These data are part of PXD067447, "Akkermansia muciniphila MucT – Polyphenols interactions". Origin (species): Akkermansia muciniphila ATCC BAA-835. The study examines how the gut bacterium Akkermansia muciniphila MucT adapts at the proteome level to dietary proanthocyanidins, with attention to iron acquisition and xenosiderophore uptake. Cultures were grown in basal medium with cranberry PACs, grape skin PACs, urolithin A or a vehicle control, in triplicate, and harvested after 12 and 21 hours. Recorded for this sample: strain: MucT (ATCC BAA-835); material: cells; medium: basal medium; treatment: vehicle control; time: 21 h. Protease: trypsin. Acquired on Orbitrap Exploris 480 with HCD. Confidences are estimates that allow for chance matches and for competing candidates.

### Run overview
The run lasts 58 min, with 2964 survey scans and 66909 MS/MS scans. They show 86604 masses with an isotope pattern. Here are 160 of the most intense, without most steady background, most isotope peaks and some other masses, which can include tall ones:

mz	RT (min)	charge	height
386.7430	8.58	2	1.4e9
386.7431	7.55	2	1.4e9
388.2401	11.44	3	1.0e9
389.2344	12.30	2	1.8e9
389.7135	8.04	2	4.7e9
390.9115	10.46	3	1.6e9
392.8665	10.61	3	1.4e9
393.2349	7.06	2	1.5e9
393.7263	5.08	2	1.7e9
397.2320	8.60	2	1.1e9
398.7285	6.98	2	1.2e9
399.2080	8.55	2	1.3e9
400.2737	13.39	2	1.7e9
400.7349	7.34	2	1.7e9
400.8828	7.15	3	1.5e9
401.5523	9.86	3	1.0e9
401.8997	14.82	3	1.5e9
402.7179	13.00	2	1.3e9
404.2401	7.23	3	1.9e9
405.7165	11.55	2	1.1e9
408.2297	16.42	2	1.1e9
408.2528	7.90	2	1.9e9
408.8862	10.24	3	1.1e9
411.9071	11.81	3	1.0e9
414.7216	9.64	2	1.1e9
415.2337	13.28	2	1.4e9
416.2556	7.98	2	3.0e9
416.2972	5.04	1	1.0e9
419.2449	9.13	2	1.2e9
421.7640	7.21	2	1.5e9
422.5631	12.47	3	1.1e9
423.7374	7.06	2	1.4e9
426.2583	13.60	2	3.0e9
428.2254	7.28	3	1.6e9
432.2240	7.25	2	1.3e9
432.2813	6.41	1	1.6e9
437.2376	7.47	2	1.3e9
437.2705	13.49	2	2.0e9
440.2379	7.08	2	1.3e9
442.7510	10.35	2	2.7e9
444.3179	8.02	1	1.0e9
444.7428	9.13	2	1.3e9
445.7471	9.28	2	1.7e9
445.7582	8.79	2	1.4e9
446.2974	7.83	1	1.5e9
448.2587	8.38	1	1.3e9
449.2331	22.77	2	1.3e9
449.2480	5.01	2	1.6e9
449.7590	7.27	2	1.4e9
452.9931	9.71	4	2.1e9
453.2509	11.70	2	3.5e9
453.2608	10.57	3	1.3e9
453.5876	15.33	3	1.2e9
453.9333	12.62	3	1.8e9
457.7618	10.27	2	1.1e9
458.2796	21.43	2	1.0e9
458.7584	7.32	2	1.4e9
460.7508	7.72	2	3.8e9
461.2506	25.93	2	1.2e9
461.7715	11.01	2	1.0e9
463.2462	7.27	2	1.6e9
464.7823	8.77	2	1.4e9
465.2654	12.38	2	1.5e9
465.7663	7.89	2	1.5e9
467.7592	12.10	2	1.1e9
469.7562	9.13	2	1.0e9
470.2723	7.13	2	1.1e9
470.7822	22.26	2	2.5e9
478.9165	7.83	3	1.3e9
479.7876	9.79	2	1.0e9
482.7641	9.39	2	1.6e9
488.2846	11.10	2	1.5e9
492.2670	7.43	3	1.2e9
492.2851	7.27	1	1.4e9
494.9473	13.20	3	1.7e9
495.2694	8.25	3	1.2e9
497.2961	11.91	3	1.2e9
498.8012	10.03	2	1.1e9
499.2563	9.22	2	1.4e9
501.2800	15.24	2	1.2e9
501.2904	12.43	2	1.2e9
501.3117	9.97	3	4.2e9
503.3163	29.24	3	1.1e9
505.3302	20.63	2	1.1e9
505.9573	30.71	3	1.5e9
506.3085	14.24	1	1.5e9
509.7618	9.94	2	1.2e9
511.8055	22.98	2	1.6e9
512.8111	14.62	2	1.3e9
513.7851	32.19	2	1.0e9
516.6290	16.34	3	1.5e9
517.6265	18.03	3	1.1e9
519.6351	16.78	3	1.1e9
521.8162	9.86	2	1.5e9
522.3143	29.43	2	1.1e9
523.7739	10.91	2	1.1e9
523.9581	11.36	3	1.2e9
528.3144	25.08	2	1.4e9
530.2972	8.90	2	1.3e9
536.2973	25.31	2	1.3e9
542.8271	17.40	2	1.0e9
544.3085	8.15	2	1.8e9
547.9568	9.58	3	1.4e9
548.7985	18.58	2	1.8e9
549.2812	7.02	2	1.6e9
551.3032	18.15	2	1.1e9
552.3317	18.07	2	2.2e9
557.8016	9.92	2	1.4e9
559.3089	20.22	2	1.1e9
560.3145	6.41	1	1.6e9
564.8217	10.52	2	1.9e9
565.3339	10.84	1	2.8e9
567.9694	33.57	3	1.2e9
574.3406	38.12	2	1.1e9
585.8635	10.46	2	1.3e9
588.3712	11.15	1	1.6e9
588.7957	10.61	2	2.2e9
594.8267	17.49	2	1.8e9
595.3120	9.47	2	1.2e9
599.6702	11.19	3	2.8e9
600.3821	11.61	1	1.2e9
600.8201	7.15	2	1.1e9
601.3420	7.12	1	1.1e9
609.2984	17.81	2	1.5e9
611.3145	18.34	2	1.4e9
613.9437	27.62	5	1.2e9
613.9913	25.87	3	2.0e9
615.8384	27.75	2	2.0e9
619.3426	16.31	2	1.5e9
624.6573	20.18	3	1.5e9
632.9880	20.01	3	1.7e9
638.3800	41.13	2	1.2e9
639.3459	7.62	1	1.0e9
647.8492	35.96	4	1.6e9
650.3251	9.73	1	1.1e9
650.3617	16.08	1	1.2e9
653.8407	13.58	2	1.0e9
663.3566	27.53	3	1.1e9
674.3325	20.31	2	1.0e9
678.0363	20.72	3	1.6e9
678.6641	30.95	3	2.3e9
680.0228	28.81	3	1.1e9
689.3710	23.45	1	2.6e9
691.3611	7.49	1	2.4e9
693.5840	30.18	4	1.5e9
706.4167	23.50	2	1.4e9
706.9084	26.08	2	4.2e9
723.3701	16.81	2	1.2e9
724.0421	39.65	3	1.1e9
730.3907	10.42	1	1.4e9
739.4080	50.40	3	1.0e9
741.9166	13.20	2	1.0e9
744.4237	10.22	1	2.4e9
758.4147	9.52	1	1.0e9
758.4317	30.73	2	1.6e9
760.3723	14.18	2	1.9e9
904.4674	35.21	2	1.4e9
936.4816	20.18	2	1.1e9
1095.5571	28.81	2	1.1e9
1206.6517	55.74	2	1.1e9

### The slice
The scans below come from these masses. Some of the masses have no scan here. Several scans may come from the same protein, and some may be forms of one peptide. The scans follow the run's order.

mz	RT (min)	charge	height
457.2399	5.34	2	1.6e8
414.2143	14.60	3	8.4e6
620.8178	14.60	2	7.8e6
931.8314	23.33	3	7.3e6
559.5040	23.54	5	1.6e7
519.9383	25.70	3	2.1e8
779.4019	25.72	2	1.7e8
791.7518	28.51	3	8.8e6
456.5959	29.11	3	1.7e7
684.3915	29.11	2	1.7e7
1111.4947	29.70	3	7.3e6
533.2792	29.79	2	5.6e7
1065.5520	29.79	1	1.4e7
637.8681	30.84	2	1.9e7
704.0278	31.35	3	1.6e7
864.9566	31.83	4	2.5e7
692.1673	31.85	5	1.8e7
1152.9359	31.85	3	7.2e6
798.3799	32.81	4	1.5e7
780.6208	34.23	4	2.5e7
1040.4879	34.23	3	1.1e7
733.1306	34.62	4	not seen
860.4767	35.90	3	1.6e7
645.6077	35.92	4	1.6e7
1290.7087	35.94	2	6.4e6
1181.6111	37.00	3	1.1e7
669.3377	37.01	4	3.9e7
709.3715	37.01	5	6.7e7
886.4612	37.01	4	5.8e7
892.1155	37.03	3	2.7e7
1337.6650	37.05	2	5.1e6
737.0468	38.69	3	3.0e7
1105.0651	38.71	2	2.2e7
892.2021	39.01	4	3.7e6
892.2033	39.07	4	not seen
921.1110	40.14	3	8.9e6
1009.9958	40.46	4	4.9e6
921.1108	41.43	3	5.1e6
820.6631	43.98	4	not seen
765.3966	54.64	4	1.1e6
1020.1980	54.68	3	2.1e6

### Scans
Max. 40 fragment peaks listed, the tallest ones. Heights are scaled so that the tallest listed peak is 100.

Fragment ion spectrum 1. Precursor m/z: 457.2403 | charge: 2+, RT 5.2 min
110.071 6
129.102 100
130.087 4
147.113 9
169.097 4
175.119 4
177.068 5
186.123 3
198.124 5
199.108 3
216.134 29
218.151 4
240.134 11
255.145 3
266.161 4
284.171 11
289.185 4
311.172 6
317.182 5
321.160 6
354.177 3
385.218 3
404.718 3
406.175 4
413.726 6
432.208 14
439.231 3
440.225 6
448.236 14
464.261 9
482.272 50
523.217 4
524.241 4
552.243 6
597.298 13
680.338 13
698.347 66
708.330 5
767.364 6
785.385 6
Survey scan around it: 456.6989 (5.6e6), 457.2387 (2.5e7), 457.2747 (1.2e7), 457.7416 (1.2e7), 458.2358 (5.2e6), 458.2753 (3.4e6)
Proposed peptides: {"SKTDPTHK": "99%"}
Annotation: 110.07 (imm H) | 129.10 (y1-H2O+) | 130.09 (y1-NH3+) | 147.11 (y1+) | 198.12 (b2-H2O+) | 199.11 (b2-NH3+) | 216.13 (b2+) | 266.16 (y2-H2O+) | 284.17 (y2+) | 289.19 (a3+) | 317.18 (b3+) | 385.22 (y3+) | 404.72 (y7-H2O++) | 413.73 (y7++) | 432.21 (b4+) | 448.24 (prec-H2O++) | 464.26 (y4-H2O+) | 482.27 (y4+) | 597.30 (y5+) | 680.34 (y6-H2O+) | 698.35 (y6+) | 767.36 (b7+)

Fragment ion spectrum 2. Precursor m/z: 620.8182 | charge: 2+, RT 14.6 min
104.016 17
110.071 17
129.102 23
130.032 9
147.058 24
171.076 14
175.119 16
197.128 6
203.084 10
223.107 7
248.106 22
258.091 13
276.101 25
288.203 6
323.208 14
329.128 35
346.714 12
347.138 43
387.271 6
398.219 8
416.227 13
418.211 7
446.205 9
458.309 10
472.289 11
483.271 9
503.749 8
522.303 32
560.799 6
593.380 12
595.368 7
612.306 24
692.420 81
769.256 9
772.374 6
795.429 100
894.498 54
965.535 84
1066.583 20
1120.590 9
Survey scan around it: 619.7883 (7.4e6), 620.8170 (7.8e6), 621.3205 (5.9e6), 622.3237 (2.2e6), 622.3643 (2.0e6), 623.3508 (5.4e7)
Proposed peptides: {"C(pam)TAVCPHAVIR": "90%"}
Annotation: 110.07 (imm H) | 147.06 (a1+) | 175.12 (y1+) | 203.08 (internal VC) | 248.11 (a2+) | 258.09 (b2-H2O+) | 276.10 (b2+) | 288.20 (y2+) | 329.13 (b3-H2O+) | 346.71 (y6++) | 347.14 (b3+) | 387.27 (y3+) | 398.22 (y7++) | 418.21 (a4+) | 446.21 (b4+) | 458.31 (y4+) | 483.27 (y9++) | 595.37 (y5+) | 612.31 (prec-NH3++) | 692.42 (y6+) | 795.43 (y7+) | 894.50 (y8+) | 965.54 (y9+) | 1066.58 (y10+)

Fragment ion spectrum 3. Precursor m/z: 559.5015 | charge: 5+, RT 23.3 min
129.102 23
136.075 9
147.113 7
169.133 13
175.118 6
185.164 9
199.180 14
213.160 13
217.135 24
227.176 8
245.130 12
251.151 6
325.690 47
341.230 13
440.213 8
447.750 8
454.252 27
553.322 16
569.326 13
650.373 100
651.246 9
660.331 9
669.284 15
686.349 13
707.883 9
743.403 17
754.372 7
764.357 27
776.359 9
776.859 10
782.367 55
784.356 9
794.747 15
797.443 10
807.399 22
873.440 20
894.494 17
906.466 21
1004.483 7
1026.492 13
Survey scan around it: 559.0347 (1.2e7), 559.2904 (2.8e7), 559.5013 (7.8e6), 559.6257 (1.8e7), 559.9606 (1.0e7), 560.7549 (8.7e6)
Proposed peptides: {"ILANPQKDEADIAQQRENIEELKK": "60%"}
Annotation: 129.10 (y1-H2O+) | 147.11 (y1+) | 199.18 (a2+) | 227.18 (b2+) | 707.88 (y11++) | 743.40 (y12++) | 794.75 (y20+++)
Likely also present: LHDESSLPFPVAAHR, charge 3, m/z 559.29; its peaks: 175.12 (y1+) | 251.15 (b2+) | 454.25 (y4+) | 553.32 (y5+) | 650.37 (y6+) | 669.28 (b6+) | 782.37 (b7+) | 797.44 (y7+) | 894.49 (y8+) | 1026.49 (b9+)

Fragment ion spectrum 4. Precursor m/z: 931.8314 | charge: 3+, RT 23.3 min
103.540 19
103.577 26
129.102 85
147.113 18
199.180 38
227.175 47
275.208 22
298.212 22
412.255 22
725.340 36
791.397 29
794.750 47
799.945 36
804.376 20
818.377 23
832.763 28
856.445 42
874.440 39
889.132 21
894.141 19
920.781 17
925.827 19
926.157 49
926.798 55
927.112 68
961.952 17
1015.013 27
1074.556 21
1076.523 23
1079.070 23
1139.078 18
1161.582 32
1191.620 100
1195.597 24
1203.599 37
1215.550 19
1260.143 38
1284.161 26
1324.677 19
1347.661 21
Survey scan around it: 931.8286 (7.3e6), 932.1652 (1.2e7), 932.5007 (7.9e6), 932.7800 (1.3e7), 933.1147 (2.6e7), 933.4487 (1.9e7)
Proposed peptides: {"ILANPQKDEADIAQQRENIEELKK": "90%"}
Annotation: 129.10 (y1-H2O+) | 147.11 (y1+) | 199.18 (a2+) | 227.18 (b2+) | 275.21 (y2+) | 298.21 (b3+) | 412.26 (b4+) | 799.95 (y13++) | 832.76 (y21+++) | 856.45 (y22+++) | 894.14 (y23+++) | 925.83 (prec-H2O+++) | 926.16 (prec-NH3+++) | 1015.01 (y17++) | 1074.56 (b19++) | 1079.07 (y18++) | 1139.08 (b20++) | 1191.62 (y20++) | 1195.60 (b11+) | 1203.60 (b21++) | 1260.14 (b22++) | 1284.16 (y22++)
Likely also present: WGGSEKGHVNYPHWSTVGLNGGGGGTGK, charge 3, m/z 932.78; its peaks: 874.44 (y11+) | 1161.58 (y14+) | 1215.55 (b11+) | 1347.66 (y15+)

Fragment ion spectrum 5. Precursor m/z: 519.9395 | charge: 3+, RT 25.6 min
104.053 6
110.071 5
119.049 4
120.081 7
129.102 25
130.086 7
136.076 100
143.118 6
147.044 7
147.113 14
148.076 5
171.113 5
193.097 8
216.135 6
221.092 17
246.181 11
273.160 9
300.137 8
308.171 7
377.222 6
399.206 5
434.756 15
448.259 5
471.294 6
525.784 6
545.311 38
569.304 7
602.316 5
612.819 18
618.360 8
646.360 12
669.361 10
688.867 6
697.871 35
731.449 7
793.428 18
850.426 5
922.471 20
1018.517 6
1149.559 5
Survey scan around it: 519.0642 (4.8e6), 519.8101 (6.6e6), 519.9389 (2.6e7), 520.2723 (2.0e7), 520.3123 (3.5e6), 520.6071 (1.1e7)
Proposed peptides: {"YGLSSKEFTPAMVK": "99%"}
Annotation: 104.05 (imm M) | 120.08 (imm F) | 129.10 (y1-H2O+) | 130.09 (y1-NH3+) | 136.08 (imm Y) | 143.12 (internal GL-CO) | 147.11 (y1+) | 171.11 (internal GL) | 193.10 (a2+) | 216.14 (internal SK) | 221.09 (b2+) | 246.18 (y2+) | 273.16 (y5++) | 300.14 (internal PAM) | 377.22 (y3+) | 399.21 (internal PAMV) | 448.26 (y4+) | 525.78 (y9++) | 545.31 (y5+) | 569.30 (y10++) | 612.82 (y11++) | 646.36 (y6+) | 669.36 (y12++) | 688.87 (y13-H2O++) | 697.87 (y13++) | 793.43 (y7+) | 922.47 (y8+)

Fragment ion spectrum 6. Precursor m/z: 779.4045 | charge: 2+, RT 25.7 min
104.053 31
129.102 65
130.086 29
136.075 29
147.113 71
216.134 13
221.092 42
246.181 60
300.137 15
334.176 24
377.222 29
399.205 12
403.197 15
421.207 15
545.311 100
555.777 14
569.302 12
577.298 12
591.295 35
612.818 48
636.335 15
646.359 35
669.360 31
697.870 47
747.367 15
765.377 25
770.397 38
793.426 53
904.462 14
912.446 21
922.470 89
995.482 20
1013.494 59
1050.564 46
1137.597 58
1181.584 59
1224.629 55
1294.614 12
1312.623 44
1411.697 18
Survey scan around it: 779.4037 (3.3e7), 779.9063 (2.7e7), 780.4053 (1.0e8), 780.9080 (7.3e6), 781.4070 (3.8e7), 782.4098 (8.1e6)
The same neutral mass as scan 5, in a different charge state and at about the same time. Shared peaks include that scan's y5+, y6+, y7+, y8+, y10++, y11++, y12++ and y13++.
Proposed peptides: {"YGLSSKEFTPAMVK": "99%"}
Annotation: 104.05 (imm M) | 129.10 (y1-H2O+) | 130.09 (y1-NH3+) | 136.08 (imm Y) | 147.11 (y1+) | 216.13 (internal SK) | 221.09 (b2+) | 246.18 (y2+) | 300.14 (internal PAM) | 334.18 (b3+) | 377.22 (y3+) | 399.21 (internal PAMV) | 403.20 (b4-H2O+) | 421.21 (b4+) | 545.31 (y5+) | 555.78 (b10++) | 569.30 (y10++) | 591.30 (b11++) | 612.82 (y11++) | 636.34 (b6+) | 646.36 (y6+) | 669.36 (y12++) | 697.87 (y13++) | 747.37 (b7-H2O+) | 765.38 (b7+) | 770.40 (prec-H2O++) | 793.43 (y7+) | 904.46 (y8-H2O+) | 912.45 (b8+) | 922.47 (y8+) | 995.48 (b9-H2O+) | 1013.49 (b9+) | 1050.56 (y9+) | 1137.60 (y10+) | 1181.58 (b11+) | 1224.63 (y11+) | 1294.61 (b12-H2O+) | 1312.62 (b12+) | 1411.70 (b13+)

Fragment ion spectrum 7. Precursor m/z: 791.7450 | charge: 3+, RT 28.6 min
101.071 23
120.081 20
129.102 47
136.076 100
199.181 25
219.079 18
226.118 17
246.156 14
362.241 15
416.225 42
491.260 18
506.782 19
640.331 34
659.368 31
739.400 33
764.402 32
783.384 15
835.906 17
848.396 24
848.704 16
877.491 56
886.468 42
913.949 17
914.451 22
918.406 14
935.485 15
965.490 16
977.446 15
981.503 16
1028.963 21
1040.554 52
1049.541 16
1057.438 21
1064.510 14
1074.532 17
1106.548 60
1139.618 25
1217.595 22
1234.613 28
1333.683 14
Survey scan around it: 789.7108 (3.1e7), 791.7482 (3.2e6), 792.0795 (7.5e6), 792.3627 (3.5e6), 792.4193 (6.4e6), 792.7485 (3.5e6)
Proposed peptides: {"IIGQHTNLYVQGYFVYDSKK": "99%"}
Annotation: 101.07 (imm Q) | 120.08 (imm F) | 129.10 (y1-H2O+) | 136.08 (imm Y) | 199.18 (a2+) | 362.24 (y3+) | 640.33 (y5+) | 739.40 (y6+) | 764.40 (b7+) | 877.49 (b8+) | 886.47 (y7+) | 1040.55 (b9+) | 1049.54 (y8+) | 1106.55 (y9+) | 1139.62 (b10+) | 1217.60 (y10-NH3+) | 1234.61 (y10+) | 1333.68 (y11+)

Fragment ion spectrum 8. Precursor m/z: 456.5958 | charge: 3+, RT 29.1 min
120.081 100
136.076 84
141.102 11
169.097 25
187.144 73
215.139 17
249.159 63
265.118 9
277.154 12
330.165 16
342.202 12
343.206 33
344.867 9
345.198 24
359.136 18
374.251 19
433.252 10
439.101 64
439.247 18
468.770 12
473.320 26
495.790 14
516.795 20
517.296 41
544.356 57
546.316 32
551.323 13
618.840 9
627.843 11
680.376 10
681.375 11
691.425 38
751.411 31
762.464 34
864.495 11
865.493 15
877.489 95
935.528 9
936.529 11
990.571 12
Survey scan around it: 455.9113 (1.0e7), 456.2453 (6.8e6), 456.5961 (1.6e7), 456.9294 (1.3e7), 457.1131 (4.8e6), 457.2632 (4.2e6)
Proposed peptides: {"LYTIDAFAVARK": "99%"}
Annotation: 120.08 (imm F) | 136.08 (imm Y) | 187.14 (internal TI-CO) | 215.14 (internal TI) | 249.16 (a2+) | 265.12 (internal YT) | 277.15 (b2+) | 330.17 (internal TID) | 374.25 (y3+) | 439.25 (y8++) | 473.32 (y4+) | 495.79 (y9++) | 544.36 (y5+) | 546.32 (y10++) | 618.84 (y11-H2O++) | 627.84 (y11++) | 691.43 (y6+) | 762.46 (y7+) | 877.49 (y8+) | 990.57 (y9+)
Likely also present: EGFPAIAETFRK, charge 3, m/z 455.91; its peaks: 680.38 (y5+) | 751.41 (y6+) | 864.50 (y7+) | 935.53 (y8+)

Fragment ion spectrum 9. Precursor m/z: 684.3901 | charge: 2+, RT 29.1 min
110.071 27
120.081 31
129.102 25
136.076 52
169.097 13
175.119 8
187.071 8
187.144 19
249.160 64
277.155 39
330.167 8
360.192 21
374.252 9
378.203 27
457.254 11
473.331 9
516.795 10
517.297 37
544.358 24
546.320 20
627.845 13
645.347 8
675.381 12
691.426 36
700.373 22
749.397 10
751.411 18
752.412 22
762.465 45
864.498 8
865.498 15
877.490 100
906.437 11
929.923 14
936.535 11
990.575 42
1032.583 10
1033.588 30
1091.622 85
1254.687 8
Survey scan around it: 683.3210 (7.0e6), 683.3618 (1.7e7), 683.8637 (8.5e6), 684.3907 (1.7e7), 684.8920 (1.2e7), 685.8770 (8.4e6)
The same neutral mass as scan 8, in a different charge state and at about the same time. Recurring here: that scan's y3+, y5+, y6+, y7+, y8+, y9+, y10++ and y11++.
Proposed peptides: {"LYTIDAFAVARK": "99%"}
Annotation: 120.08 (imm F) | 129.10 (y1-H2O+) | 136.08 (imm Y) | 187.07 (internal DA) | 249.16 (a2+) | 277.16 (b2+) | 330.17 (internal TID) | 360.19 (b3-H2O+) | 374.25 (y3+) | 378.20 (b3+) | 544.36 (y5+) | 546.32 (y10++) | 627.85 (y11++) | 675.38 (prec-H2O++) | 691.43 (y6+) | 762.47 (y7+) | 877.49 (y8+) | 990.58 (y9+) | 1091.62 (y10+) | 1254.69 (y11+)

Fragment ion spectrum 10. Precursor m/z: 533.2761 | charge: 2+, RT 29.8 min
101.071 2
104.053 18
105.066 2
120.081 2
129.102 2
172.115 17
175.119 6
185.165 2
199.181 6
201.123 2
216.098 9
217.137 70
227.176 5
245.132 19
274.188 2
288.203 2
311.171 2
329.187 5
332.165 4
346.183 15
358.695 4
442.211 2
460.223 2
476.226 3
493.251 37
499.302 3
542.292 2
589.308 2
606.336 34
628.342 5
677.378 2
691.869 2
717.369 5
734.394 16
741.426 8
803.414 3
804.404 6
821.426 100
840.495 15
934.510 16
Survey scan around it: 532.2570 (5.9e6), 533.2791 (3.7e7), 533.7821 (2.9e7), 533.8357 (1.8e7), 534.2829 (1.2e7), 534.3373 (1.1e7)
Proposed peptides: {"MLSQLFGNR": "90%"}
Annotation: 101.07 (imm Q) | 104.05 (imm M) | 120.08 (imm F) | 175.12 (y1+) | 201.12 (internal LS) | 216.10 (internal SQ) | 217.14 (a2+) | 245.13 (b2+) | 332.17 (b3+) | 346.18 (y3+) | 442.21 (b4-H2O+) | 460.22 (b4+) | 476.23 (y4-NH3+) | 493.25 (y4+) | 589.31 (y5-NH3+) | 606.34 (y5+) | 717.37 (y6-NH3+) | 734.39 (y6+) | 803.41 (y7-H2O+) | 804.40 (y7-NH3+) | 821.43 (y7+) | 934.51 (y8+)
Likely also present: IIVIEINPR, charge 2, m/z 533.84; its peaks: 227.18 (b2+) | 499.30 (y4+) | 628.34 (y5+) | 741.43 (y6+) | 840.50 (y7+)

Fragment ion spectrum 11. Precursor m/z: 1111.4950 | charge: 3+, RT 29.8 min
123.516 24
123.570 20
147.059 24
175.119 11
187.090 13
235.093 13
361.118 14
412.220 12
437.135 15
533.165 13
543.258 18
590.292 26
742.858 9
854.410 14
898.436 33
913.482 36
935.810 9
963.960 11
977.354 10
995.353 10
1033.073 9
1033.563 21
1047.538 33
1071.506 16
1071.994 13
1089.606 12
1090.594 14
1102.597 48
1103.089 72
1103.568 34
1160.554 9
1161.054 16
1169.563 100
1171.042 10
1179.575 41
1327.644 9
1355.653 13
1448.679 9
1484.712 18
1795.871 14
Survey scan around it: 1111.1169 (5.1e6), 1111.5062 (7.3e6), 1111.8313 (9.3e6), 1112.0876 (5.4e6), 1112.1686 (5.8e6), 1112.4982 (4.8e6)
Proposed peptides: {"MMC(pam)GEGDSIPVSQMPVDGTFPNGTSQYEKR": "40%"}
Annotation: 175.12 (y1+) | 235.09 (a2+) | 361.12 (internal C(pam)GE) | 412.22 (internal PVSQ) | 437.14 (b3+) | 543.26 (internal PVSQM) | 590.29 (y10++) | 742.86 (y13++) | 898.44 (y16++) | 963.96 (y17++) | 977.35 (b9-H2O+) | 995.35 (b9+) | 1071.51 (y19++) | 1160.55 (y21-H2O++) | 1161.05 (y21-NH3++) | 1169.56 (y21++) | 1179.58 (y10+) | 1355.65 (y25++) | 1448.68 (y27++) | 1484.71 (y13+) | 1795.87 (y16+)

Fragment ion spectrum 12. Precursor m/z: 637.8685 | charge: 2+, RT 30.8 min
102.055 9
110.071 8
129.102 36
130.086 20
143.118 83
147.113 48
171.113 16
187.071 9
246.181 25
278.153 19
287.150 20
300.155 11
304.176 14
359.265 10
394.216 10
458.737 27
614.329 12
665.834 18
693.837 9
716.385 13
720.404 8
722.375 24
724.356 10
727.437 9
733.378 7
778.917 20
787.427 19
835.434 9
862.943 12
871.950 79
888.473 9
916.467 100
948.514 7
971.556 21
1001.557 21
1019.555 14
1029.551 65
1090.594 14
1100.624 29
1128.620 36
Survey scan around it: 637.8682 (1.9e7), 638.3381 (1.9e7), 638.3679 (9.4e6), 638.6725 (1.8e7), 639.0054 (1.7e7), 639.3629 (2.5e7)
Proposed peptides: {"FRPFPAAELVK": "99%"}
Annotation: 102.06 (imm E) | 129.10 (y1-H2O+) | 130.09 (y1-NH3+) | 147.11 (y1+) | 246.18 (y2+) | 287.15 (b2-NH3+) | 304.18 (b2+) | 359.27 (y3+) | 394.22 (b7++) | 458.74 (b8++) | 716.39 (b6+) | 727.44 (y7+) | 787.43 (b7+) | 888.47 (a8+) | 916.47 (b8+) | 971.56 (y9+) | 1001.56 (a9+) | 1029.55 (b9+) | 1100.62 (a10+) | 1128.62 (b10+)

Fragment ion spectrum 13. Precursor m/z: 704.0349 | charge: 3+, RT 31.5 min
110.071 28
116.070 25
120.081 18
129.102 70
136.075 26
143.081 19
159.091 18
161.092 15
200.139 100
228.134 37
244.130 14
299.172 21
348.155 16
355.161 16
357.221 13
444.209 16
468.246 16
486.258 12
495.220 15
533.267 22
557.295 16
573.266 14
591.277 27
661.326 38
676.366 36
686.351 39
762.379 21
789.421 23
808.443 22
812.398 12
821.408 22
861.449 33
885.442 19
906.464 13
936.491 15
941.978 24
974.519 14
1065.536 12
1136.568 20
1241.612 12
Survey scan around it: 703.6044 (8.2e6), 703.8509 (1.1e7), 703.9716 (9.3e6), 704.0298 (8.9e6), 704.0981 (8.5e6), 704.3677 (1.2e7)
Proposed peptides: {"NIAAVDATLENLHQVDTTGK": "90%"}
Annotation: 110.07 (imm H) | 129.10 (y1-H2O+) | 200.14 (a2+) | 228.13 (b2+) | 299.17 (b3+) | 444.21 (internal QVDT) | 812.40 (y15-H2O++) | 821.41 (y15++) | 885.44 (y8+) | 906.46 (y17++) | 941.98 (y18++) | 1241.61 (y11+)

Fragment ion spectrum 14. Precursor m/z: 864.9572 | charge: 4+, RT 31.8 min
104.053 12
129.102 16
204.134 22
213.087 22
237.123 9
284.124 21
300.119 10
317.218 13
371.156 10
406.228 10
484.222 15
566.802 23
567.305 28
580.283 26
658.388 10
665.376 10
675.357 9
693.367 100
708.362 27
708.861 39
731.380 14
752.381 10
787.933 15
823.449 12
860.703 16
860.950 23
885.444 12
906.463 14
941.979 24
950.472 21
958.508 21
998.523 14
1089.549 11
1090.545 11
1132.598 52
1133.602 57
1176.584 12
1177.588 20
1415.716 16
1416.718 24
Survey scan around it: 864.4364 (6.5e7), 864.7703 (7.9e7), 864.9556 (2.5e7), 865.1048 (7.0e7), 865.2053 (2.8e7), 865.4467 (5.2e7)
Proposed peptides: {"TYAKKGQEVVDKNIAAVDATLENLHQVDTTGK": "90%"}
Annotation: 129.10 (y1-H2O+) | 204.13 (y2+) | 237.12 (a2+) | 406.23 (y4+) | 731.38 (b13++) | 787.93 (b14++) | 823.45 (b15++) | 860.70 (prec-NH3++++) | 860.95 (prec-NH3++++ isotope) | 885.44 (y8+) | 906.46 (b8+) | 941.98 (y18++) | 998.52 (y9+)
Likely also present: TVNGHAIPPAMSPDAPDYVQNVLGK, charge 3, m/z 864.44; its peaks: 317.22 (y3+) | 580.28 (b6+) | 658.39 (y6+) | 693.37 (b7+) | 958.51 (b10+) | 1089.55 (b11+) | 1132.60 (y10+) | 1176.58 (b12+) | 1415.72 (y13+)

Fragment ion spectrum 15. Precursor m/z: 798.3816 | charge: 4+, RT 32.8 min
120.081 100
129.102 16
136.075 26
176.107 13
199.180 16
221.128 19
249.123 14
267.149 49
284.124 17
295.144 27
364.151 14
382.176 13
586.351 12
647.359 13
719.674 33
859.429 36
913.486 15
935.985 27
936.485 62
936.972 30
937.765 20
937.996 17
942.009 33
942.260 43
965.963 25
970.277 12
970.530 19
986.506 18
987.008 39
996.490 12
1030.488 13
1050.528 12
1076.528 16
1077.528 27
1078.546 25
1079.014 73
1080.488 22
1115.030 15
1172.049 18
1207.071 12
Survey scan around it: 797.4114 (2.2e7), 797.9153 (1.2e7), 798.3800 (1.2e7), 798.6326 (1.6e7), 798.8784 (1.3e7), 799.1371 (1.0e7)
Proposed peptides: {"FFSPDALANAPEGFEC(pam)LDAKHPDWKGEK": "35%"}
Annotation: 120.08 (imm F) | 129.10 (y1-H2O+) | 267.15 (a2+) | 284.12 (internal PDA) | 295.14 (b2+) | 382.18 (b3+) | 647.36 (y5+) | 719.67 (y18+++) | 859.43 (y7+) | 965.96 (y16++) | 996.49 (y8+) | 1030.49 (y17++) | 1079.01 (y18++) | 1207.07 (y21++)

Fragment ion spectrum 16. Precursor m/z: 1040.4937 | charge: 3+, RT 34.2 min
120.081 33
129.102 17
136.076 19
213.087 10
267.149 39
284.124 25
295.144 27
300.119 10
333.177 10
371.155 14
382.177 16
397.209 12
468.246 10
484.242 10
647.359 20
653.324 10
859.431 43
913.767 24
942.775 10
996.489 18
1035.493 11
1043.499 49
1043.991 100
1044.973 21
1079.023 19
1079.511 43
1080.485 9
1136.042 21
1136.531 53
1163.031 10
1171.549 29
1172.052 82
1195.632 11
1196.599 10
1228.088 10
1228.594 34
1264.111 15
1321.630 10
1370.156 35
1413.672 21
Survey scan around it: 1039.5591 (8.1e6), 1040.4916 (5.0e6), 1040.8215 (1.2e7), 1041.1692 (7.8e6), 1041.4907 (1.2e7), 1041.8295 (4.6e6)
Proposed peptides: {"FFSPDALANAPEGFECLDAKHPDWKGEK": "90%"}
Annotation: 120.08 (imm F) | 129.10 (y1-H2O+) | 267.15 (a2+) | 284.12 (internal PDA) | 295.14 (b2+) | 300.12 (internal SPD) | 333.18 (y3+) | 371.16 (internal SPDA) | 382.18 (b3+) | 397.21 (internal PDAL) | 468.25 (internal PDALA) | 647.36 (y5+) | 859.43 (y7+) | 996.49 (y8+) | 1043.50 (y18++) | 1079.02 (y19++) | 1136.04 (y20++) | 1163.03 (y21-NH3++) | 1171.55 (y21++) | 1195.63 (y10+) | 1228.09 (y22++) | 1413.67 (b26-H2O++)

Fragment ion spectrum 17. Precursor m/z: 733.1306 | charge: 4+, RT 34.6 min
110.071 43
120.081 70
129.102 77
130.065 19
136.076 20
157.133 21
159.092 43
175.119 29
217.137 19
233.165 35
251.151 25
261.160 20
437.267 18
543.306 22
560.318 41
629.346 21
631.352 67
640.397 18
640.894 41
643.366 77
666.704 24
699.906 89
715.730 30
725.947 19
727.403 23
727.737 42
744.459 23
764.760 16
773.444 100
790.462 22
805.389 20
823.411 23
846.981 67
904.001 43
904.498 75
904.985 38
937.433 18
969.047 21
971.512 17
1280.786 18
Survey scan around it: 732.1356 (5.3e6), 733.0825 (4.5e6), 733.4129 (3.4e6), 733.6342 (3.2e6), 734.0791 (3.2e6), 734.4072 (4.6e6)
Proposed peptides: {"IHDKEEANWNFFLSLPDVDRTKVR": "90%"}
Annotation: 110.07 (imm H) | 120.08 (imm F) | 159.09 (imm W) | 175.12 (y1+) | 233.17 (internal FL-CO) | 251.15 (b2+) | 261.16 (internal FL) | 437.27 (y7++) | 543.31 (y9++) | 643.37 (y11++) | 699.91 (y12++) | 773.44 (y13++) | 805.39 (b7-H2O+) | 846.98 (y14++) | 904.00 (y15++) | 904.50 (y15++ isotope) | 937.43 (b8+)

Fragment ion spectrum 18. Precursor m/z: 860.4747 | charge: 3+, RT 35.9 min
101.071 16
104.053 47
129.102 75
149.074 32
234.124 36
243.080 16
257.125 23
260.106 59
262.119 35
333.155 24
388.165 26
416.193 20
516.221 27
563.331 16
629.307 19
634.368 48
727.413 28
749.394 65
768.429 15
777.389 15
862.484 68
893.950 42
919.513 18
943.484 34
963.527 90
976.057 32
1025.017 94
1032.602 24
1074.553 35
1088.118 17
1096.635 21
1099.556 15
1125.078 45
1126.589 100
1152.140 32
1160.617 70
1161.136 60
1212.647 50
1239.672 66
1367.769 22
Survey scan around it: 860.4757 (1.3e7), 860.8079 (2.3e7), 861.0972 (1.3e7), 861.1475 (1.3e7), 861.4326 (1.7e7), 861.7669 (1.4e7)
Proposed peptides: {"MQQQILDKNIKLYTIDAFAVAR": "99%"}
Annotation: 101.07 (imm Q) | 104.05 (imm M) | 243.08 (b2-NH3+) | 257.13 (internal QQ) | 260.11 (b2+) | 388.17 (b3+) | 516.22 (b4+) | 563.33 (y5+) | 629.31 (b5+) | 634.37 (y6+) | 727.41 (b12++) | 749.39 (y7+) | 862.48 (y8+) | 919.51 (y16++) | 963.53 (y9+) | 976.06 (y17++) | 1032.60 (y18++) | 1088.12 (y19-NH3++) | 1096.64 (y19++) | 1099.56 (b9+) | 1126.59 (y10+) | 1152.14 (y20-NH3++) | 1212.65 (b10+) | 1239.67 (y11+) | 1367.77 (y12+)

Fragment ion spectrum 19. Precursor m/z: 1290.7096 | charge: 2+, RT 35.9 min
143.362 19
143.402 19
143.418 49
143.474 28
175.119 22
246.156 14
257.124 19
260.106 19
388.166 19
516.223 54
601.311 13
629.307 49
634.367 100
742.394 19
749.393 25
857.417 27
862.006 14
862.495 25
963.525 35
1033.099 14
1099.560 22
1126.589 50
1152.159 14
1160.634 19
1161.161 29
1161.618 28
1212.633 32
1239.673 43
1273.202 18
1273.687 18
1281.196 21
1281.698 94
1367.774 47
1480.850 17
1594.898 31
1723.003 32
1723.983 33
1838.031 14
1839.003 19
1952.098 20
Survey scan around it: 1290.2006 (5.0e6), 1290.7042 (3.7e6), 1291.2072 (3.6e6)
Proposed peptides: {"MQQQILDKNIKLYTIDAFAVAR at M+1": "99%"}
Annotation: 175.12 (y1+) | 246.16 (y2+) | 257.12 (internal QQ) | 260.11 (b2+) | 388.17 (b3+) | 516.22 (b4+) | 601.31 (a5+) | 629.31 (b5+) | 634.37 (y6+) | 742.39 (b6+) | 749.39 (y7+) | 857.42 (b7+) | 862.01 (y15++) | 963.53 (y9+) | 1099.56 (b9+) | 1126.59 (y10+) | 1212.63 (b10+) | 1239.67 (y11+) | 1281.20 (prec-H2O++) | 1281.70 (prec-NH3++) | 1367.77 (y12+) | 1480.85 (y13+) | 1594.90 (y14+) | 1723.00 (y15+) | 1838.03 (y16+)

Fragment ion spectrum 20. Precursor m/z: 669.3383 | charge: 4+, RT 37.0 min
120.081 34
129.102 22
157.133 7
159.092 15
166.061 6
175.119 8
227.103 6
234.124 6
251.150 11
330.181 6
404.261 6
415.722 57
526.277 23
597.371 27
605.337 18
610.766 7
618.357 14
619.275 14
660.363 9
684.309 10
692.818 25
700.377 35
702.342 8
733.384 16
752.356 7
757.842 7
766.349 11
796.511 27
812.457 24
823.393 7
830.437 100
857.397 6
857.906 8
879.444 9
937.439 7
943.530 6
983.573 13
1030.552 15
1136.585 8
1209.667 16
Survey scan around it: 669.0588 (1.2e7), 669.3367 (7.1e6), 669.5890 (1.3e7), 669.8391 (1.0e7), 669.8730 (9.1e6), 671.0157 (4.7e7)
Against scan 17, the neutral mass is about 255.17 Da lighter. Shared peaks include that scan's b2+ and b8+. Moved by the same mass, divided by the ion's charge: scan 17's y9++ to 415.72 (y7++ here).
Proposed peptides: {"IHDKEEANWNFFLSLPDVDRTK": "99%"}
Annotation: 120.08 (imm F) | 129.10 (y1-H2O+) | 159.09 (imm W) | 251.15 (b2+) | 404.26 (y3+) | 415.72 (y7++) | 610.77 (b10-NH3++) | 618.36 (y5+) | 684.31 (b11-NH3++) | 692.82 (b11++) | 733.38 (y6+) | 752.36 (b6+) | 757.84 (b12-NH3++) | 766.35 (b12++) | 823.39 (b7+) | 830.44 (y7+) | 857.40 (b14-H2O++) | 857.91 (b14-H2O++ isotope) | 937.44 (b8+) | 1030.55 (y9+)
Likely also present: RVLIDAKPEGLLPEWLR, charge 3, m/z 669.06; its peaks: 175.12 (y1+) | 597.37 (b5+) | 700.38 (y5+) | 983.57 (y8+) | 1209.67 (y10+)

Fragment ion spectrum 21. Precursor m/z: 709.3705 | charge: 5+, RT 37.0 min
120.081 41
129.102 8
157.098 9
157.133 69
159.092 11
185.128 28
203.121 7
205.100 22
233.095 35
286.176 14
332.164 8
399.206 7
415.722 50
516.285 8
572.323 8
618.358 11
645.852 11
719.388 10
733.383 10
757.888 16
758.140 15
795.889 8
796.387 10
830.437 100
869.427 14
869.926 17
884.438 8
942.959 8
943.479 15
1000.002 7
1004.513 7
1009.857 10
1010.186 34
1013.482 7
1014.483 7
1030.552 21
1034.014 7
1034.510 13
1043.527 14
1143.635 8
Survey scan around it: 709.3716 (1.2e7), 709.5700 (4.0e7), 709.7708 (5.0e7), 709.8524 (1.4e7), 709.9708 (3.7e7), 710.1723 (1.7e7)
Compared with scan 20, this peptide measures about 868.49 Da heavier. Recurring here: that scan's y5+, y6+, y7+, y7++ and y9+.
Proposed peptides: {"ALTMVPAGKIHDKEEANWNFFLSLPDVDRTK": "90%"}
Annotation: 120.08 (imm F) | 129.10 (y1-H2O+) | 157.13 (a2+) | 159.09 (imm W) | 185.13 (b2+) | 205.10 (internal TM-CO) | 233.10 (internal TM) | 286.18 (b3+) | 332.16 (internal TMV) | 399.21 (b4-H2O+) | 415.72 (y7++) | 516.29 (b5+) | 572.32 (y10++) | 618.36 (y5+) | 645.85 (y11++) | 719.39 (y12++) | 733.38 (y6+) | 830.44 (y7+) | 1009.86 (y26+++) | 1010.19 (y26+++ isotope) | 1030.55 (y9+) | 1143.64 (y10+)

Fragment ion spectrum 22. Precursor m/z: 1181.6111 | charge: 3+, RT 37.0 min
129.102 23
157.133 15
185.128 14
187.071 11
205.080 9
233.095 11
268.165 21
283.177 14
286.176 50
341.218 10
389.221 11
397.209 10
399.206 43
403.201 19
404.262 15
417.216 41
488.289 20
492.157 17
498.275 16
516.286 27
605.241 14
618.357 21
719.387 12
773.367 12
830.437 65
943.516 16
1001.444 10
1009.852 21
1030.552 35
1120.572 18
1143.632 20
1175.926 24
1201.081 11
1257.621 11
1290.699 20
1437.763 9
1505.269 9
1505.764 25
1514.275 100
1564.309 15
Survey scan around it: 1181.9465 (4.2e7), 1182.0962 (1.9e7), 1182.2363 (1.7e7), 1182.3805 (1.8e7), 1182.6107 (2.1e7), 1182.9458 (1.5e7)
The same neutral mass as scan 21, in a different charge state and at about the same time. Shared peaks include scan 21's b2+, b3+, b5+, y5+, y7+, y9+, y10+ and y12++.
Proposed peptides: {"ALTMVPAGKIHDKEEANWNFFLSLPDVDRTK": "90%"}
Annotation: 129.10 (y1-H2O+) | 157.13 (a2+) | 185.13 (b2+) | 233.10 (internal TM) | 268.17 (b3-H2O+) | 286.18 (b3+) | 389.22 (a4+) | 399.21 (b4-H2O+) | 404.26 (y3+) | 417.22 (b4+) | 488.29 (a5+) | 498.28 (b5-H2O+) | 516.29 (b5+) | 618.36 (y5+) | 719.39 (y12++) | 830.44 (y7+) | 943.52 (y8+) | 1030.55 (y9+) | 1143.63 (y10+) | 1175.93 (prec-NH3+++) | 1290.70 (y11+) | 1437.76 (y12+) | 1505.27 (y26-H2O++) | 1505.76 (y26-NH3++) | 1514.28 (y26++)

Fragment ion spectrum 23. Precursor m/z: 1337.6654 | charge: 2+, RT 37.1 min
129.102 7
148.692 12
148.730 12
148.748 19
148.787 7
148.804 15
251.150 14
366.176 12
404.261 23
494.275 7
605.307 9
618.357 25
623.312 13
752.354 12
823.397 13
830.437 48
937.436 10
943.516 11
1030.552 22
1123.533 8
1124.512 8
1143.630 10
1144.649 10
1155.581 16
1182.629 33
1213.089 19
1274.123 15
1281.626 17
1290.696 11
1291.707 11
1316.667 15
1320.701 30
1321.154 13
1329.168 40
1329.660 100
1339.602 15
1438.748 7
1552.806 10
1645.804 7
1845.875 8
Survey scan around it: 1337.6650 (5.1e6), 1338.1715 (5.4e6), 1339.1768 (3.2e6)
Same neutral mass as scan 20, in a different charge state and at about the same time. Shared peaks include that scan's b2+, b6+, b7+, b8+, y3+, y5+, y7+ and y9+.
Proposed peptides: {"IHDKEEANWNFFLSLPDVDRTK": "99%"}
Annotation: 129.10 (y1-H2O+) | 251.15 (b2+) | 366.18 (b3+) | 404.26 (y3+) | 494.28 (b4+) | 605.31 (b5-H2O+) | 618.36 (y5+) | 623.31 (b5+) | 752.35 (b6+) | 823.40 (b7+) | 830.44 (y7+) | 937.44 (b8+) | 943.52 (y8+) | 1030.55 (y9+) | 1123.53 (b9+) | 1143.63 (y10+) | 1290.70 (y11+) | 1291.71 (y11+ isotope) | 1329.17 (prec-NH3++) | 1329.66 (prec-NH3++ isotope)

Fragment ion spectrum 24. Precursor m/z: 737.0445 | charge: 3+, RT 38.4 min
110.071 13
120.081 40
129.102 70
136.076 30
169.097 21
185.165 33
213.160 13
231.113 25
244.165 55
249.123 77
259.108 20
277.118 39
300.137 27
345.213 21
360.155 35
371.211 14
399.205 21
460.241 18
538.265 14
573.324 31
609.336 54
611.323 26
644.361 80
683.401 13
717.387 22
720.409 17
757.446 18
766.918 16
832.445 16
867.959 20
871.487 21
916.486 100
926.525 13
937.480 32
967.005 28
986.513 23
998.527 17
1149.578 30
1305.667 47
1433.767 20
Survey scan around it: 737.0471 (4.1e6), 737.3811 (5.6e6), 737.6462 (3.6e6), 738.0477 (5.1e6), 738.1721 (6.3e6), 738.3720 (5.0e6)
Proposed peptides: {"EFTPAMVKGVYDNLALDTPK": "99%"}
Annotation: 120.08 (imm F) | 129.10 (y1-H2O+) | 136.08 (imm Y) | 169.10 (internal PA) | 244.17 (y2+) | 249.12 (a2+) | 259.11 (b2-H2O+) | 277.12 (b2+) | 300.14 (internal PAM) | 345.21 (y3+) | 360.16 (b3-H2O+) | 399.21 (internal PAMV) | 460.24 (y4+) | 573.32 (y5+) | 611.32 (y17+++) | 644.36 (y6+) | 717.39 (y13++) | 757.45 (y7+) | 766.92 (y14++) | 832.45 (y15++) | 867.96 (y16++) | 871.49 (y8+) | 916.49 (y17++) | 967.01 (y18++) | 986.51 (y9+) | 1149.58 (y10+) | 1305.67 (y12+) | 1433.77 (y13+)

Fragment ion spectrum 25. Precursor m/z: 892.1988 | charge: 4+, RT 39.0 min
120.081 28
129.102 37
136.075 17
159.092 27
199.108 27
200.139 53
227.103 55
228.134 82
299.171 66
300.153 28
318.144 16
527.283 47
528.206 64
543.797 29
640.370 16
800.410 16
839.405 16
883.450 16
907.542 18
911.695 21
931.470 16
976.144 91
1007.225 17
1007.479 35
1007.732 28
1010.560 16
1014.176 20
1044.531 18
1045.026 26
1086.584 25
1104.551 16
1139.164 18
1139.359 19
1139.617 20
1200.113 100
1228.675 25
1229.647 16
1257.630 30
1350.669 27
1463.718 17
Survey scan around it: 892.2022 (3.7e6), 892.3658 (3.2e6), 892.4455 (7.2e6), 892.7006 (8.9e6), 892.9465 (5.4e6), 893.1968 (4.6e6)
Proposed peptides: {"NLALDLPEWDPTLCIQC(pam)GKCTAVCPHAVIRSK": "35%"}
Annotation: 129.10 (y1-H2O+) | 159.09 (imm W) | 199.11 (internal PT) | 200.14 (a2+) | 227.10 (internal PE) | 228.13 (b2+) | 299.17 (b3+) | 300.15 (internal ALD) | 527.28 (b5+) | 528.21 (internal PEWD) | 640.37 (b6+) | 800.41 (y22+++) | 907.54 (y8+) | 976.14 (y26+++) | 1010.56 (y9+) | 1044.53 (y19++) | 1045.03 (y19++ isotope) | 1200.11 (y22++) | 1257.63 (y23++) | 1350.67 (y24++) | 1463.72 (y26++)

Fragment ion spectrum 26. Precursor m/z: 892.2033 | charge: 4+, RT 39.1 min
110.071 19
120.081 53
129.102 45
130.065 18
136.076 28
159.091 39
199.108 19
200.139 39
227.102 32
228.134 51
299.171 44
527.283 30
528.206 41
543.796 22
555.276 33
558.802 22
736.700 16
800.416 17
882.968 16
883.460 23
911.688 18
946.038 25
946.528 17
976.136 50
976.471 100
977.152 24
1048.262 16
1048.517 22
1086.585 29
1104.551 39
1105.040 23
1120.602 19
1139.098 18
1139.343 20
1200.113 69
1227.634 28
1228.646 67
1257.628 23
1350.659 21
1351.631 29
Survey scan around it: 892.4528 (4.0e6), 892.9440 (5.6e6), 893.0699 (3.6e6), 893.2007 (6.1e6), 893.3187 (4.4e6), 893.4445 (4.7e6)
Proposed peptides: {"NLALDLPEWDPTLCIQCGKCTAVC(pam)PHAVIRSK": "30%"}
Annotation: 110.07 (imm H) | 129.10 (y1-H2O+) | 159.09 (imm W) | 200.14 (a2+) | 228.13 (b2+) | 299.17 (b3+) | 527.28 (b5+) | 528.21 (internal PEWD) | 800.42 (y22+++) | 976.14 (y26+++) | 976.47 (y26+++ isotope) | 1200.11 (y22++) | 1257.63 (y23++) | 1350.66 (y24++)

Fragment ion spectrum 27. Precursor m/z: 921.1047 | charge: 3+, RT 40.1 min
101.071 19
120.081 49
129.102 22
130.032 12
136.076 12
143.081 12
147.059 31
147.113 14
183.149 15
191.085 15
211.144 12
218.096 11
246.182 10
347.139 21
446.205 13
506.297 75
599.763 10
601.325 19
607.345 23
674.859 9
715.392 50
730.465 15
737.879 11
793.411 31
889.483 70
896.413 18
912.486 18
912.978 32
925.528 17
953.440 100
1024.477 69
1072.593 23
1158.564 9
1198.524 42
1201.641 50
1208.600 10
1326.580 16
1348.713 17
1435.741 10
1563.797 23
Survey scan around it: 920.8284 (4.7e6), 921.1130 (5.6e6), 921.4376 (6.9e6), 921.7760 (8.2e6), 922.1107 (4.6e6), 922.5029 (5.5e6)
Proposed peptides: {"SMQVLRPLFEFSGAC(pam)AGCGETPYVK": "75%"}
Annotation: 101.07 (imm Q) | 120.08 (imm F) | 129.10 (y1-H2O+) | 136.08 (imm Y) | 147.11 (y1+) | 183.15 (internal PL-CO) | 191.09 (a2+) | 211.14 (internal PL) | 246.18 (y2+) | 347.14 (b3+) | 446.21 (b4+) | 506.30 (y4+) | 599.76 (y11++) | 601.33 (b10++) | 607.35 (y5+) | 674.86 (b11++) | 715.39 (b6+) | 737.88 (b13-H2O++) | 793.41 (y7+) | 896.41 (y8+) | 925.53 (b8+) | 953.44 (y9+) | 1024.48 (y10+) | 1072.59 (b9+) | 1158.56 (y21++) | 1198.52 (y11+) | 1201.64 (b10+) | 1326.58 (y13+) | 1348.71 (b11+) | 1435.74 (b12+) | 1563.80 (b14+)

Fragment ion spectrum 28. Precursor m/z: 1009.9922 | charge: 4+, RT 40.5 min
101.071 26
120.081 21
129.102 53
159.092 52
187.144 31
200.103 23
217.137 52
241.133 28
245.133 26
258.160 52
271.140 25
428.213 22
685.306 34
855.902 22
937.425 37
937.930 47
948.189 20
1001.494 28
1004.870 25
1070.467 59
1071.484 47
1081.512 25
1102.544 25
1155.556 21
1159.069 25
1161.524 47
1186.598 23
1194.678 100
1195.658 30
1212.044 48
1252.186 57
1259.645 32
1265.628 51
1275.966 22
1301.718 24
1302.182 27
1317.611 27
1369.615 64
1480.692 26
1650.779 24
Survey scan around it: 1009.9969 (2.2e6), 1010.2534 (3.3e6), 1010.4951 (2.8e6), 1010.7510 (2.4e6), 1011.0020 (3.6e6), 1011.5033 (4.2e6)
Proposed peptides: {"MLSQLFGNRLVVANATGCSSIYGGNLPTTPWSHDSEGR at M+1": "15%", "MLSQLFGNRLVVANATGCSSIYGGN(deam)LPTTPWSHDSEGR": "10%"}
A deamidated peptide is hard to tell from a heavier isotope of the unmodified one.
Annotation (top candidate): 101.07 (imm Q) | 120.08 (imm F) | 159.09 (imm W) | 217.14 (a2+) | 245.13 (b2+) | 685.31 (y12++) | 855.90 (y16++) | 937.43 (y17++) | 937.93 (y17++ isotope) | 1070.47 (y9+) | 1369.62 (y12+)

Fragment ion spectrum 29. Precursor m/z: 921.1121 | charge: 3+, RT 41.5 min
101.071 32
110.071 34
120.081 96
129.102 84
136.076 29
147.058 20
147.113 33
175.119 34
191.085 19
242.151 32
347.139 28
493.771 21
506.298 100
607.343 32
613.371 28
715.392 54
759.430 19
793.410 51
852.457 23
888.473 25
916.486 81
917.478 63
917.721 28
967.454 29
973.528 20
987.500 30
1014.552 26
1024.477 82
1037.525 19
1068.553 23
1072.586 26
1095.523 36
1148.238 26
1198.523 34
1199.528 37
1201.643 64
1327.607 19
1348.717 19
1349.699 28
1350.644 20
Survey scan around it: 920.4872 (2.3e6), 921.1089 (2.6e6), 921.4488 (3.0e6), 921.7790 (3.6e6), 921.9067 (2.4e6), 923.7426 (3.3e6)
Proposed peptides: {"SMQVLRPLFEFSGACAGC(pam)GETPYVK": "90%"}
Annotation: 101.07 (imm Q) | 120.08 (imm F) | 129.10 (y1-H2O+) | 136.08 (imm Y) | 147.11 (y1+) | 191.09 (a2+) | 347.14 (b3+) | 506.30 (y4+) | 607.34 (y5+) | 715.39 (b6+) | 793.41 (y7+) | 967.45 (y8+) | 1024.48 (y9+) | 1095.52 (y10+) | 1198.52 (y11+) | 1199.53 (y11+ isotope) | 1201.64 (b10+) | 1348.72 (b11+)

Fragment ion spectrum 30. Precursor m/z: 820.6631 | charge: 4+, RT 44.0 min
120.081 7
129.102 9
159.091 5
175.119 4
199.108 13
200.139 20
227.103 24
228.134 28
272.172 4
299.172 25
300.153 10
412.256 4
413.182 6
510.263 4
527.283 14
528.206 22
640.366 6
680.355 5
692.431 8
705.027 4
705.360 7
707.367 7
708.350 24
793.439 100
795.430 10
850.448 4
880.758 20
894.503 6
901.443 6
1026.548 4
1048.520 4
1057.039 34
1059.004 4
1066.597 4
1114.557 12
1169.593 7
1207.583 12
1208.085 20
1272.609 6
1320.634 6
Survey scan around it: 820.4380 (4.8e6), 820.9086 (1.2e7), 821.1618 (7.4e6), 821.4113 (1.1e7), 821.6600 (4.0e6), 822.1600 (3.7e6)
Compared with scan 2, this peptide measures about 2039.00 Da heavier. The peaks in common include scan 2's y1+, y6+, y7+, y8+ and y10+.
Proposed peptides: {"NLALDLPEWDPTLCIQCGKCTAVCPHAVIR": "99%"}
Annotation: 159.09 (imm W) | 175.12 (y1+) | 199.11 (internal PT) | 200.14 (a2+) | 227.10 (internal PE) | 228.13 (b2+) | 299.17 (b3+) | 412.26 (b4+) | 413.18 (internal PEW) | 510.26 (b5-NH3+) | 527.28 (b5+) | 528.21 (internal PEWD) | 640.37 (b6+) | 692.43 (y6+) | 705.03 (y20+++) | 705.36 (y20+++ isotope) | 795.43 (y7+) | 880.76 (y24+++) | 894.50 (y8+) | 901.44 (y17++) | 1048.52 (y20-NH3++) | 1057.04 (y20++) | 1066.60 (y10+) | 1114.56 (y21++) | 1169.59 (y11+) | 1207.58 (y22++) | 1208.09 (y22++ isotope) | 1320.63 (y24++)

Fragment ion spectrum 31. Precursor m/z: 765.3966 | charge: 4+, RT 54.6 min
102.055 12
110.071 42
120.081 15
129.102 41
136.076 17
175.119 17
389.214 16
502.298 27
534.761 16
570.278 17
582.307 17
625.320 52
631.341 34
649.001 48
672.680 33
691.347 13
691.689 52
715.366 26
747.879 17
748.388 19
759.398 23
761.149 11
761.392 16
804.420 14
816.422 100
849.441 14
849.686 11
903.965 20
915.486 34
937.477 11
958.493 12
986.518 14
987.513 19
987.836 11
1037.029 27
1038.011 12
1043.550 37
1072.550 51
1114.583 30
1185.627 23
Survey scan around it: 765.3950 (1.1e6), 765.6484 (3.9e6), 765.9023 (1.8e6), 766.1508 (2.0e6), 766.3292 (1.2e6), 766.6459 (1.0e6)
Proposed peptides: {"VSLDKQMEHAIELLHEAAGAVGQELVDR": "99%"}
Annotation: 102.06 (imm E) | 110.07 (imm H) | 175.12 (y1+) | 389.21 (y3+) | 502.30 (y4+) | 534.76 (b9++) | 570.28 (b10++) | 582.31 (b15+++) | 625.32 (b16+++) | 631.34 (y5+) | 649.00 (b17+++) | 672.68 (b18+++) | 691.35 (b12++) | 691.69 (b19+++) | 715.37 (b20+++) | 747.88 (b13++) | 748.39 (b21+++) | 759.40 (y6+) | 761.15 (prec-NH3++++) | 804.42 (b14++) | 816.42 (y7+) | 903.97 (y17++) | 915.49 (y8+) | 937.48 (b16++) | 986.52 (y9+) | 987.51 (y19-NH3++) | 1037.03 (b19++) | 1043.55 (y10+) | 1072.55 (b20++) | 1114.58 (y11+) | 1185.63 (y12+)

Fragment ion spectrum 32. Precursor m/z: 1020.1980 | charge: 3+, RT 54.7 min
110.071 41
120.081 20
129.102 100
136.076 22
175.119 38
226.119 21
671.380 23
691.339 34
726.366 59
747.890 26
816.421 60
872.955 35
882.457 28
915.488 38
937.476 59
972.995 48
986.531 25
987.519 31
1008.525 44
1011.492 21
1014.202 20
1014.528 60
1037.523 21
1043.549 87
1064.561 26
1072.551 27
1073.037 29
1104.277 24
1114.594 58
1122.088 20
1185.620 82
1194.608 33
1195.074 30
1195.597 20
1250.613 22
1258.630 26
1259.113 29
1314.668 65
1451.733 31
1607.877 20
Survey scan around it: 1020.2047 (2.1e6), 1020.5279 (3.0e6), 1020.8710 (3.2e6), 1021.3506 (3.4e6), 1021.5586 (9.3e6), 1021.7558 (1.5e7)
The same neutral mass as scan 31, at another charge and at about the same time. The peaks in common include that scan's b20++, y1+, y7+, y8+, y9+, y10+, y11+ and y12+.
Proposed peptides: {"VSLDKQMEHAIELLHEAAGAVGQELVDR": "99%"}
Annotation: 110.07 (imm H) | 175.12 (y1+) | 671.38 (b6+) | 691.34 (b12++) | 726.37 (y14++) | 747.89 (b13++) | 816.42 (y7+) | 872.96 (b15++) | 915.49 (y8+) | 937.48 (b16++) | 973.00 (b17++) | 986.53 (y9+) | 987.52 (y19-NH3++) | 1008.53 (b18++) | 1014.20 (prec-H2O+++) | 1014.53 (prec-NH3+++) | 1043.55 (y10+) | 1064.56 (y20++) | 1072.55 (b20++) | 1114.59 (y11+) | 1122.09 (b21++) | 1185.62 (y12+) | 1194.61 (y22++) | 1258.63 (y23++) | 1314.67 (y13+) | 1451.73 (y14+) | 1607.88 (b14+)

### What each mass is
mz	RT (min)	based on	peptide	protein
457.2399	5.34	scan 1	SKTDPTHK	Pyruvate flavodoxin/ferredoxin oxidoreductase domain protein (B2UQ98)
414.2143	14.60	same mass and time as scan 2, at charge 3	C(pam)TAVCPHAVIR	Pyruvate flavodoxin/ferredoxin oxidoreductase domain protein (B2UQ98)
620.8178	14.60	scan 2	C(pam)TAVCPHAVIR	Pyruvate flavodoxin/ferredoxin oxidoreductase domain protein (B2UQ98)
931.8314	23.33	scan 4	ILANPQKDEADIAQQRENIEELKK	Pyruvate flavodoxin/ferredoxin oxidoreductase domain protein (B2UQ98)
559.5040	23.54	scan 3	ILANPQKDEADIAQQRENIEELKK (uncertain)	Pyruvate flavodoxin/ferredoxin oxidoreductase domain protein (B2UQ98), if the peptide is right
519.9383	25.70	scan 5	YGLSSKEFTPAMVK	Pyruvate flavodoxin/ferredoxin oxidoreductase domain protein (B2UQ98)
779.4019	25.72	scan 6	YGLSSKEFTPAMVK	Pyruvate flavodoxin/ferredoxin oxidoreductase domain protein (B2UQ98)
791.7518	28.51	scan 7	IIGQHTNLYVQGYFVYDSKK	Pyruvate flavodoxin/ferredoxin oxidoreductase domain protein (B2UQ98)
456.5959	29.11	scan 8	LYTIDAFAVARK	Pyruvate flavodoxin/ferredoxin oxidoreductase domain protein (B2UQ98)
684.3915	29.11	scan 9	LYTIDAFAVARK	Pyruvate flavodoxin/ferredoxin oxidoreductase domain protein (B2UQ98)
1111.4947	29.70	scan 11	MMC(pam)GEGDSIPVSQMPVDGTFPNGTSQYEKR (only a guess)	Pyruvate flavodoxin/ferredoxin oxidoreductase domain protein (B2UQ98), if the peptide is right
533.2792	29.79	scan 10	MLSQLFGNR	Pyruvate flavodoxin/ferredoxin oxidoreductase domain protein (B2UQ98)
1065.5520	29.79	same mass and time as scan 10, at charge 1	MLSQLFGNR	Pyruvate flavodoxin/ferredoxin oxidoreductase domain protein (B2UQ98)
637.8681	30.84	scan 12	FRPFPAAELVK	Pyruvate flavodoxin/ferredoxin oxidoreductase domain protein (B2UQ98)
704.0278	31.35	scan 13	NIAAVDATLENLHQVDTTGK	Pyruvate flavodoxin/ferredoxin oxidoreductase domain protein (B2UQ98)
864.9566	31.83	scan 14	TYAKKGQEVVDKNIAAVDATLENLHQVDTTGK	Pyruvate flavodoxin/ferredoxin oxidoreductase domain protein (B2UQ98)
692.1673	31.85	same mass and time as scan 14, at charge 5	TYAKKGQEVVDKNIAAVDATLENLHQVDTTGK	Pyruvate flavodoxin/ferredoxin oxidoreductase domain protein (B2UQ98)
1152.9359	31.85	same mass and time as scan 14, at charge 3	TYAKKGQEVVDKNIAAVDATLENLHQVDTTGK	Pyruvate flavodoxin/ferredoxin oxidoreductase domain protein (B2UQ98)
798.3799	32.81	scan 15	FFSPDALANAPEGFEC(pam)LDAKHPDWKGEK (only a guess)	Pyruvate flavodoxin/ferredoxin oxidoreductase domain protein (B2UQ98), if the peptide is right
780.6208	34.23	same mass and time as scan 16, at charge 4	FFSPDALANAPEGFECLDAKHPDWKGEK	Pyruvate flavodoxin/ferredoxin oxidoreductase domain protein (B2UQ98)
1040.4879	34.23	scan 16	FFSPDALANAPEGFECLDAKHPDWKGEK	Pyruvate flavodoxin/ferredoxin oxidoreductase domain protein (B2UQ98)
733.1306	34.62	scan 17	IHDKEEANWNFFLSLPDVDRTKVR	Pyruvate flavodoxin/ferredoxin oxidoreductase domain protein (B2UQ98)
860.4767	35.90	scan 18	MQQQILDKNIKLYTIDAFAVAR	Pyruvate flavodoxin/ferredoxin oxidoreductase domain protein (B2UQ98)
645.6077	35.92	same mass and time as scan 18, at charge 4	MQQQILDKNIKLYTIDAFAVAR	Pyruvate flavodoxin/ferredoxin oxidoreductase domain protein (B2UQ98)
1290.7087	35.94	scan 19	MQQQILDKNIKLYTIDAFAVAR at M+1	Pyruvate flavodoxin/ferredoxin oxidoreductase domain protein (B2UQ98)
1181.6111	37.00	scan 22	ALTMVPAGKIHDKEEANWNFFLSLPDVDRTK	Pyruvate flavodoxin/ferredoxin oxidoreductase domain protein (B2UQ98)
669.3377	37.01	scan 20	IHDKEEANWNFFLSLPDVDRTK	Pyruvate flavodoxin/ferredoxin oxidoreductase domain protein (B2UQ98)
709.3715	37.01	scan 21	ALTMVPAGKIHDKEEANWNFFLSLPDVDRTK	Pyruvate flavodoxin/ferredoxin oxidoreductase domain protein (B2UQ98)
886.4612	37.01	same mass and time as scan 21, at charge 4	ALTMVPAGKIHDKEEANWNFFLSLPDVDRTK	Pyruvate flavodoxin/ferredoxin oxidoreductase domain protein (B2UQ98)
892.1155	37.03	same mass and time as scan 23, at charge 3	IHDKEEANWNFFLSLPDVDRTK	Pyruvate flavodoxin/ferredoxin oxidoreductase domain protein (B2UQ98)
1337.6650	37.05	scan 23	IHDKEEANWNFFLSLPDVDRTK	Pyruvate flavodoxin/ferredoxin oxidoreductase domain protein (B2UQ98)
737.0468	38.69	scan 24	EFTPAMVKGVYDNLALDTPK	Pyruvate flavodoxin/ferredoxin oxidoreductase domain protein (B2UQ98)
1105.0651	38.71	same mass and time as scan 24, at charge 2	EFTPAMVKGVYDNLALDTPK	Pyruvate flavodoxin/ferredoxin oxidoreductase domain protein (B2UQ98)
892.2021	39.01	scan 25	NLALDLPEWDPTLCIQC(pam)GKCTAVCPHAVIRSK (only a guess)	Pyruvate flavodoxin/ferredoxin oxidoreductase domain protein (B2UQ98), if the peptide is right
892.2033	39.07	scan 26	NLALDLPEWDPTLCIQCGKCTAVC(pam)PHAVIRSK (only a guess)	Pyruvate flavodoxin/ferredoxin oxidoreductase domain protein (B2UQ98), if the peptide is right
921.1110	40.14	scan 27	SMQVLRPLFEFSGAC(pam)AGCGETPYVK (uncertain)	Pyruvate flavodoxin/ferredoxin oxidoreductase domain protein (B2UQ98), if the peptide is right
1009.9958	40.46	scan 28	MLSQLFGNRLVVANATGCSSIYGGNLPTTPWSHDSEGR at M+1 (only a guess)	Pyruvate flavodoxin/ferredoxin oxidoreductase domain protein (B2UQ98), if the peptide is right
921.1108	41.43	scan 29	SMQVLRPLFEFSGACAGC(pam)GETPYVK	Pyruvate flavodoxin/ferredoxin oxidoreductase domain protein (B2UQ98)
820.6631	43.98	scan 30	NLALDLPEWDPTLCIQCGKCTAVCPHAVIR	Pyruvate flavodoxin/ferredoxin oxidoreductase domain protein (B2UQ98)
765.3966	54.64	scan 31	VSLDKQMEHAIELLHEAAGAVGQELVDR	Pyruvate flavodoxin/ferredoxin oxidoreductase domain protein (B2UQ98)
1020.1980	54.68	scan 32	VSLDKQMEHAIELLHEAAGAVGQELVDR	Pyruvate flavodoxin/ferredoxin oxidoreductase domain protein (B2UQ98)

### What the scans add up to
- Scans 1, 2, 4, 5, 6, 7, 8, 9, 10, 12, 13, 14, 16, 17, 18, 19, 20, 21, 22, 23, 24, 29, 30, 31 and 32: 19 peptides of Pyruvate flavodoxin/ferredoxin oxidoreductase domain protein (Amuc_0799, B2UQ98). These scans cover residues 310-320, 376-401, 453-472, 542-564, 602-633, 689-718, 721-748, 772-812, 818-851 and 901-952 of its 1192 residues. Scans 3, 11, 15, 25, 26, 27 and 28 may belong here too.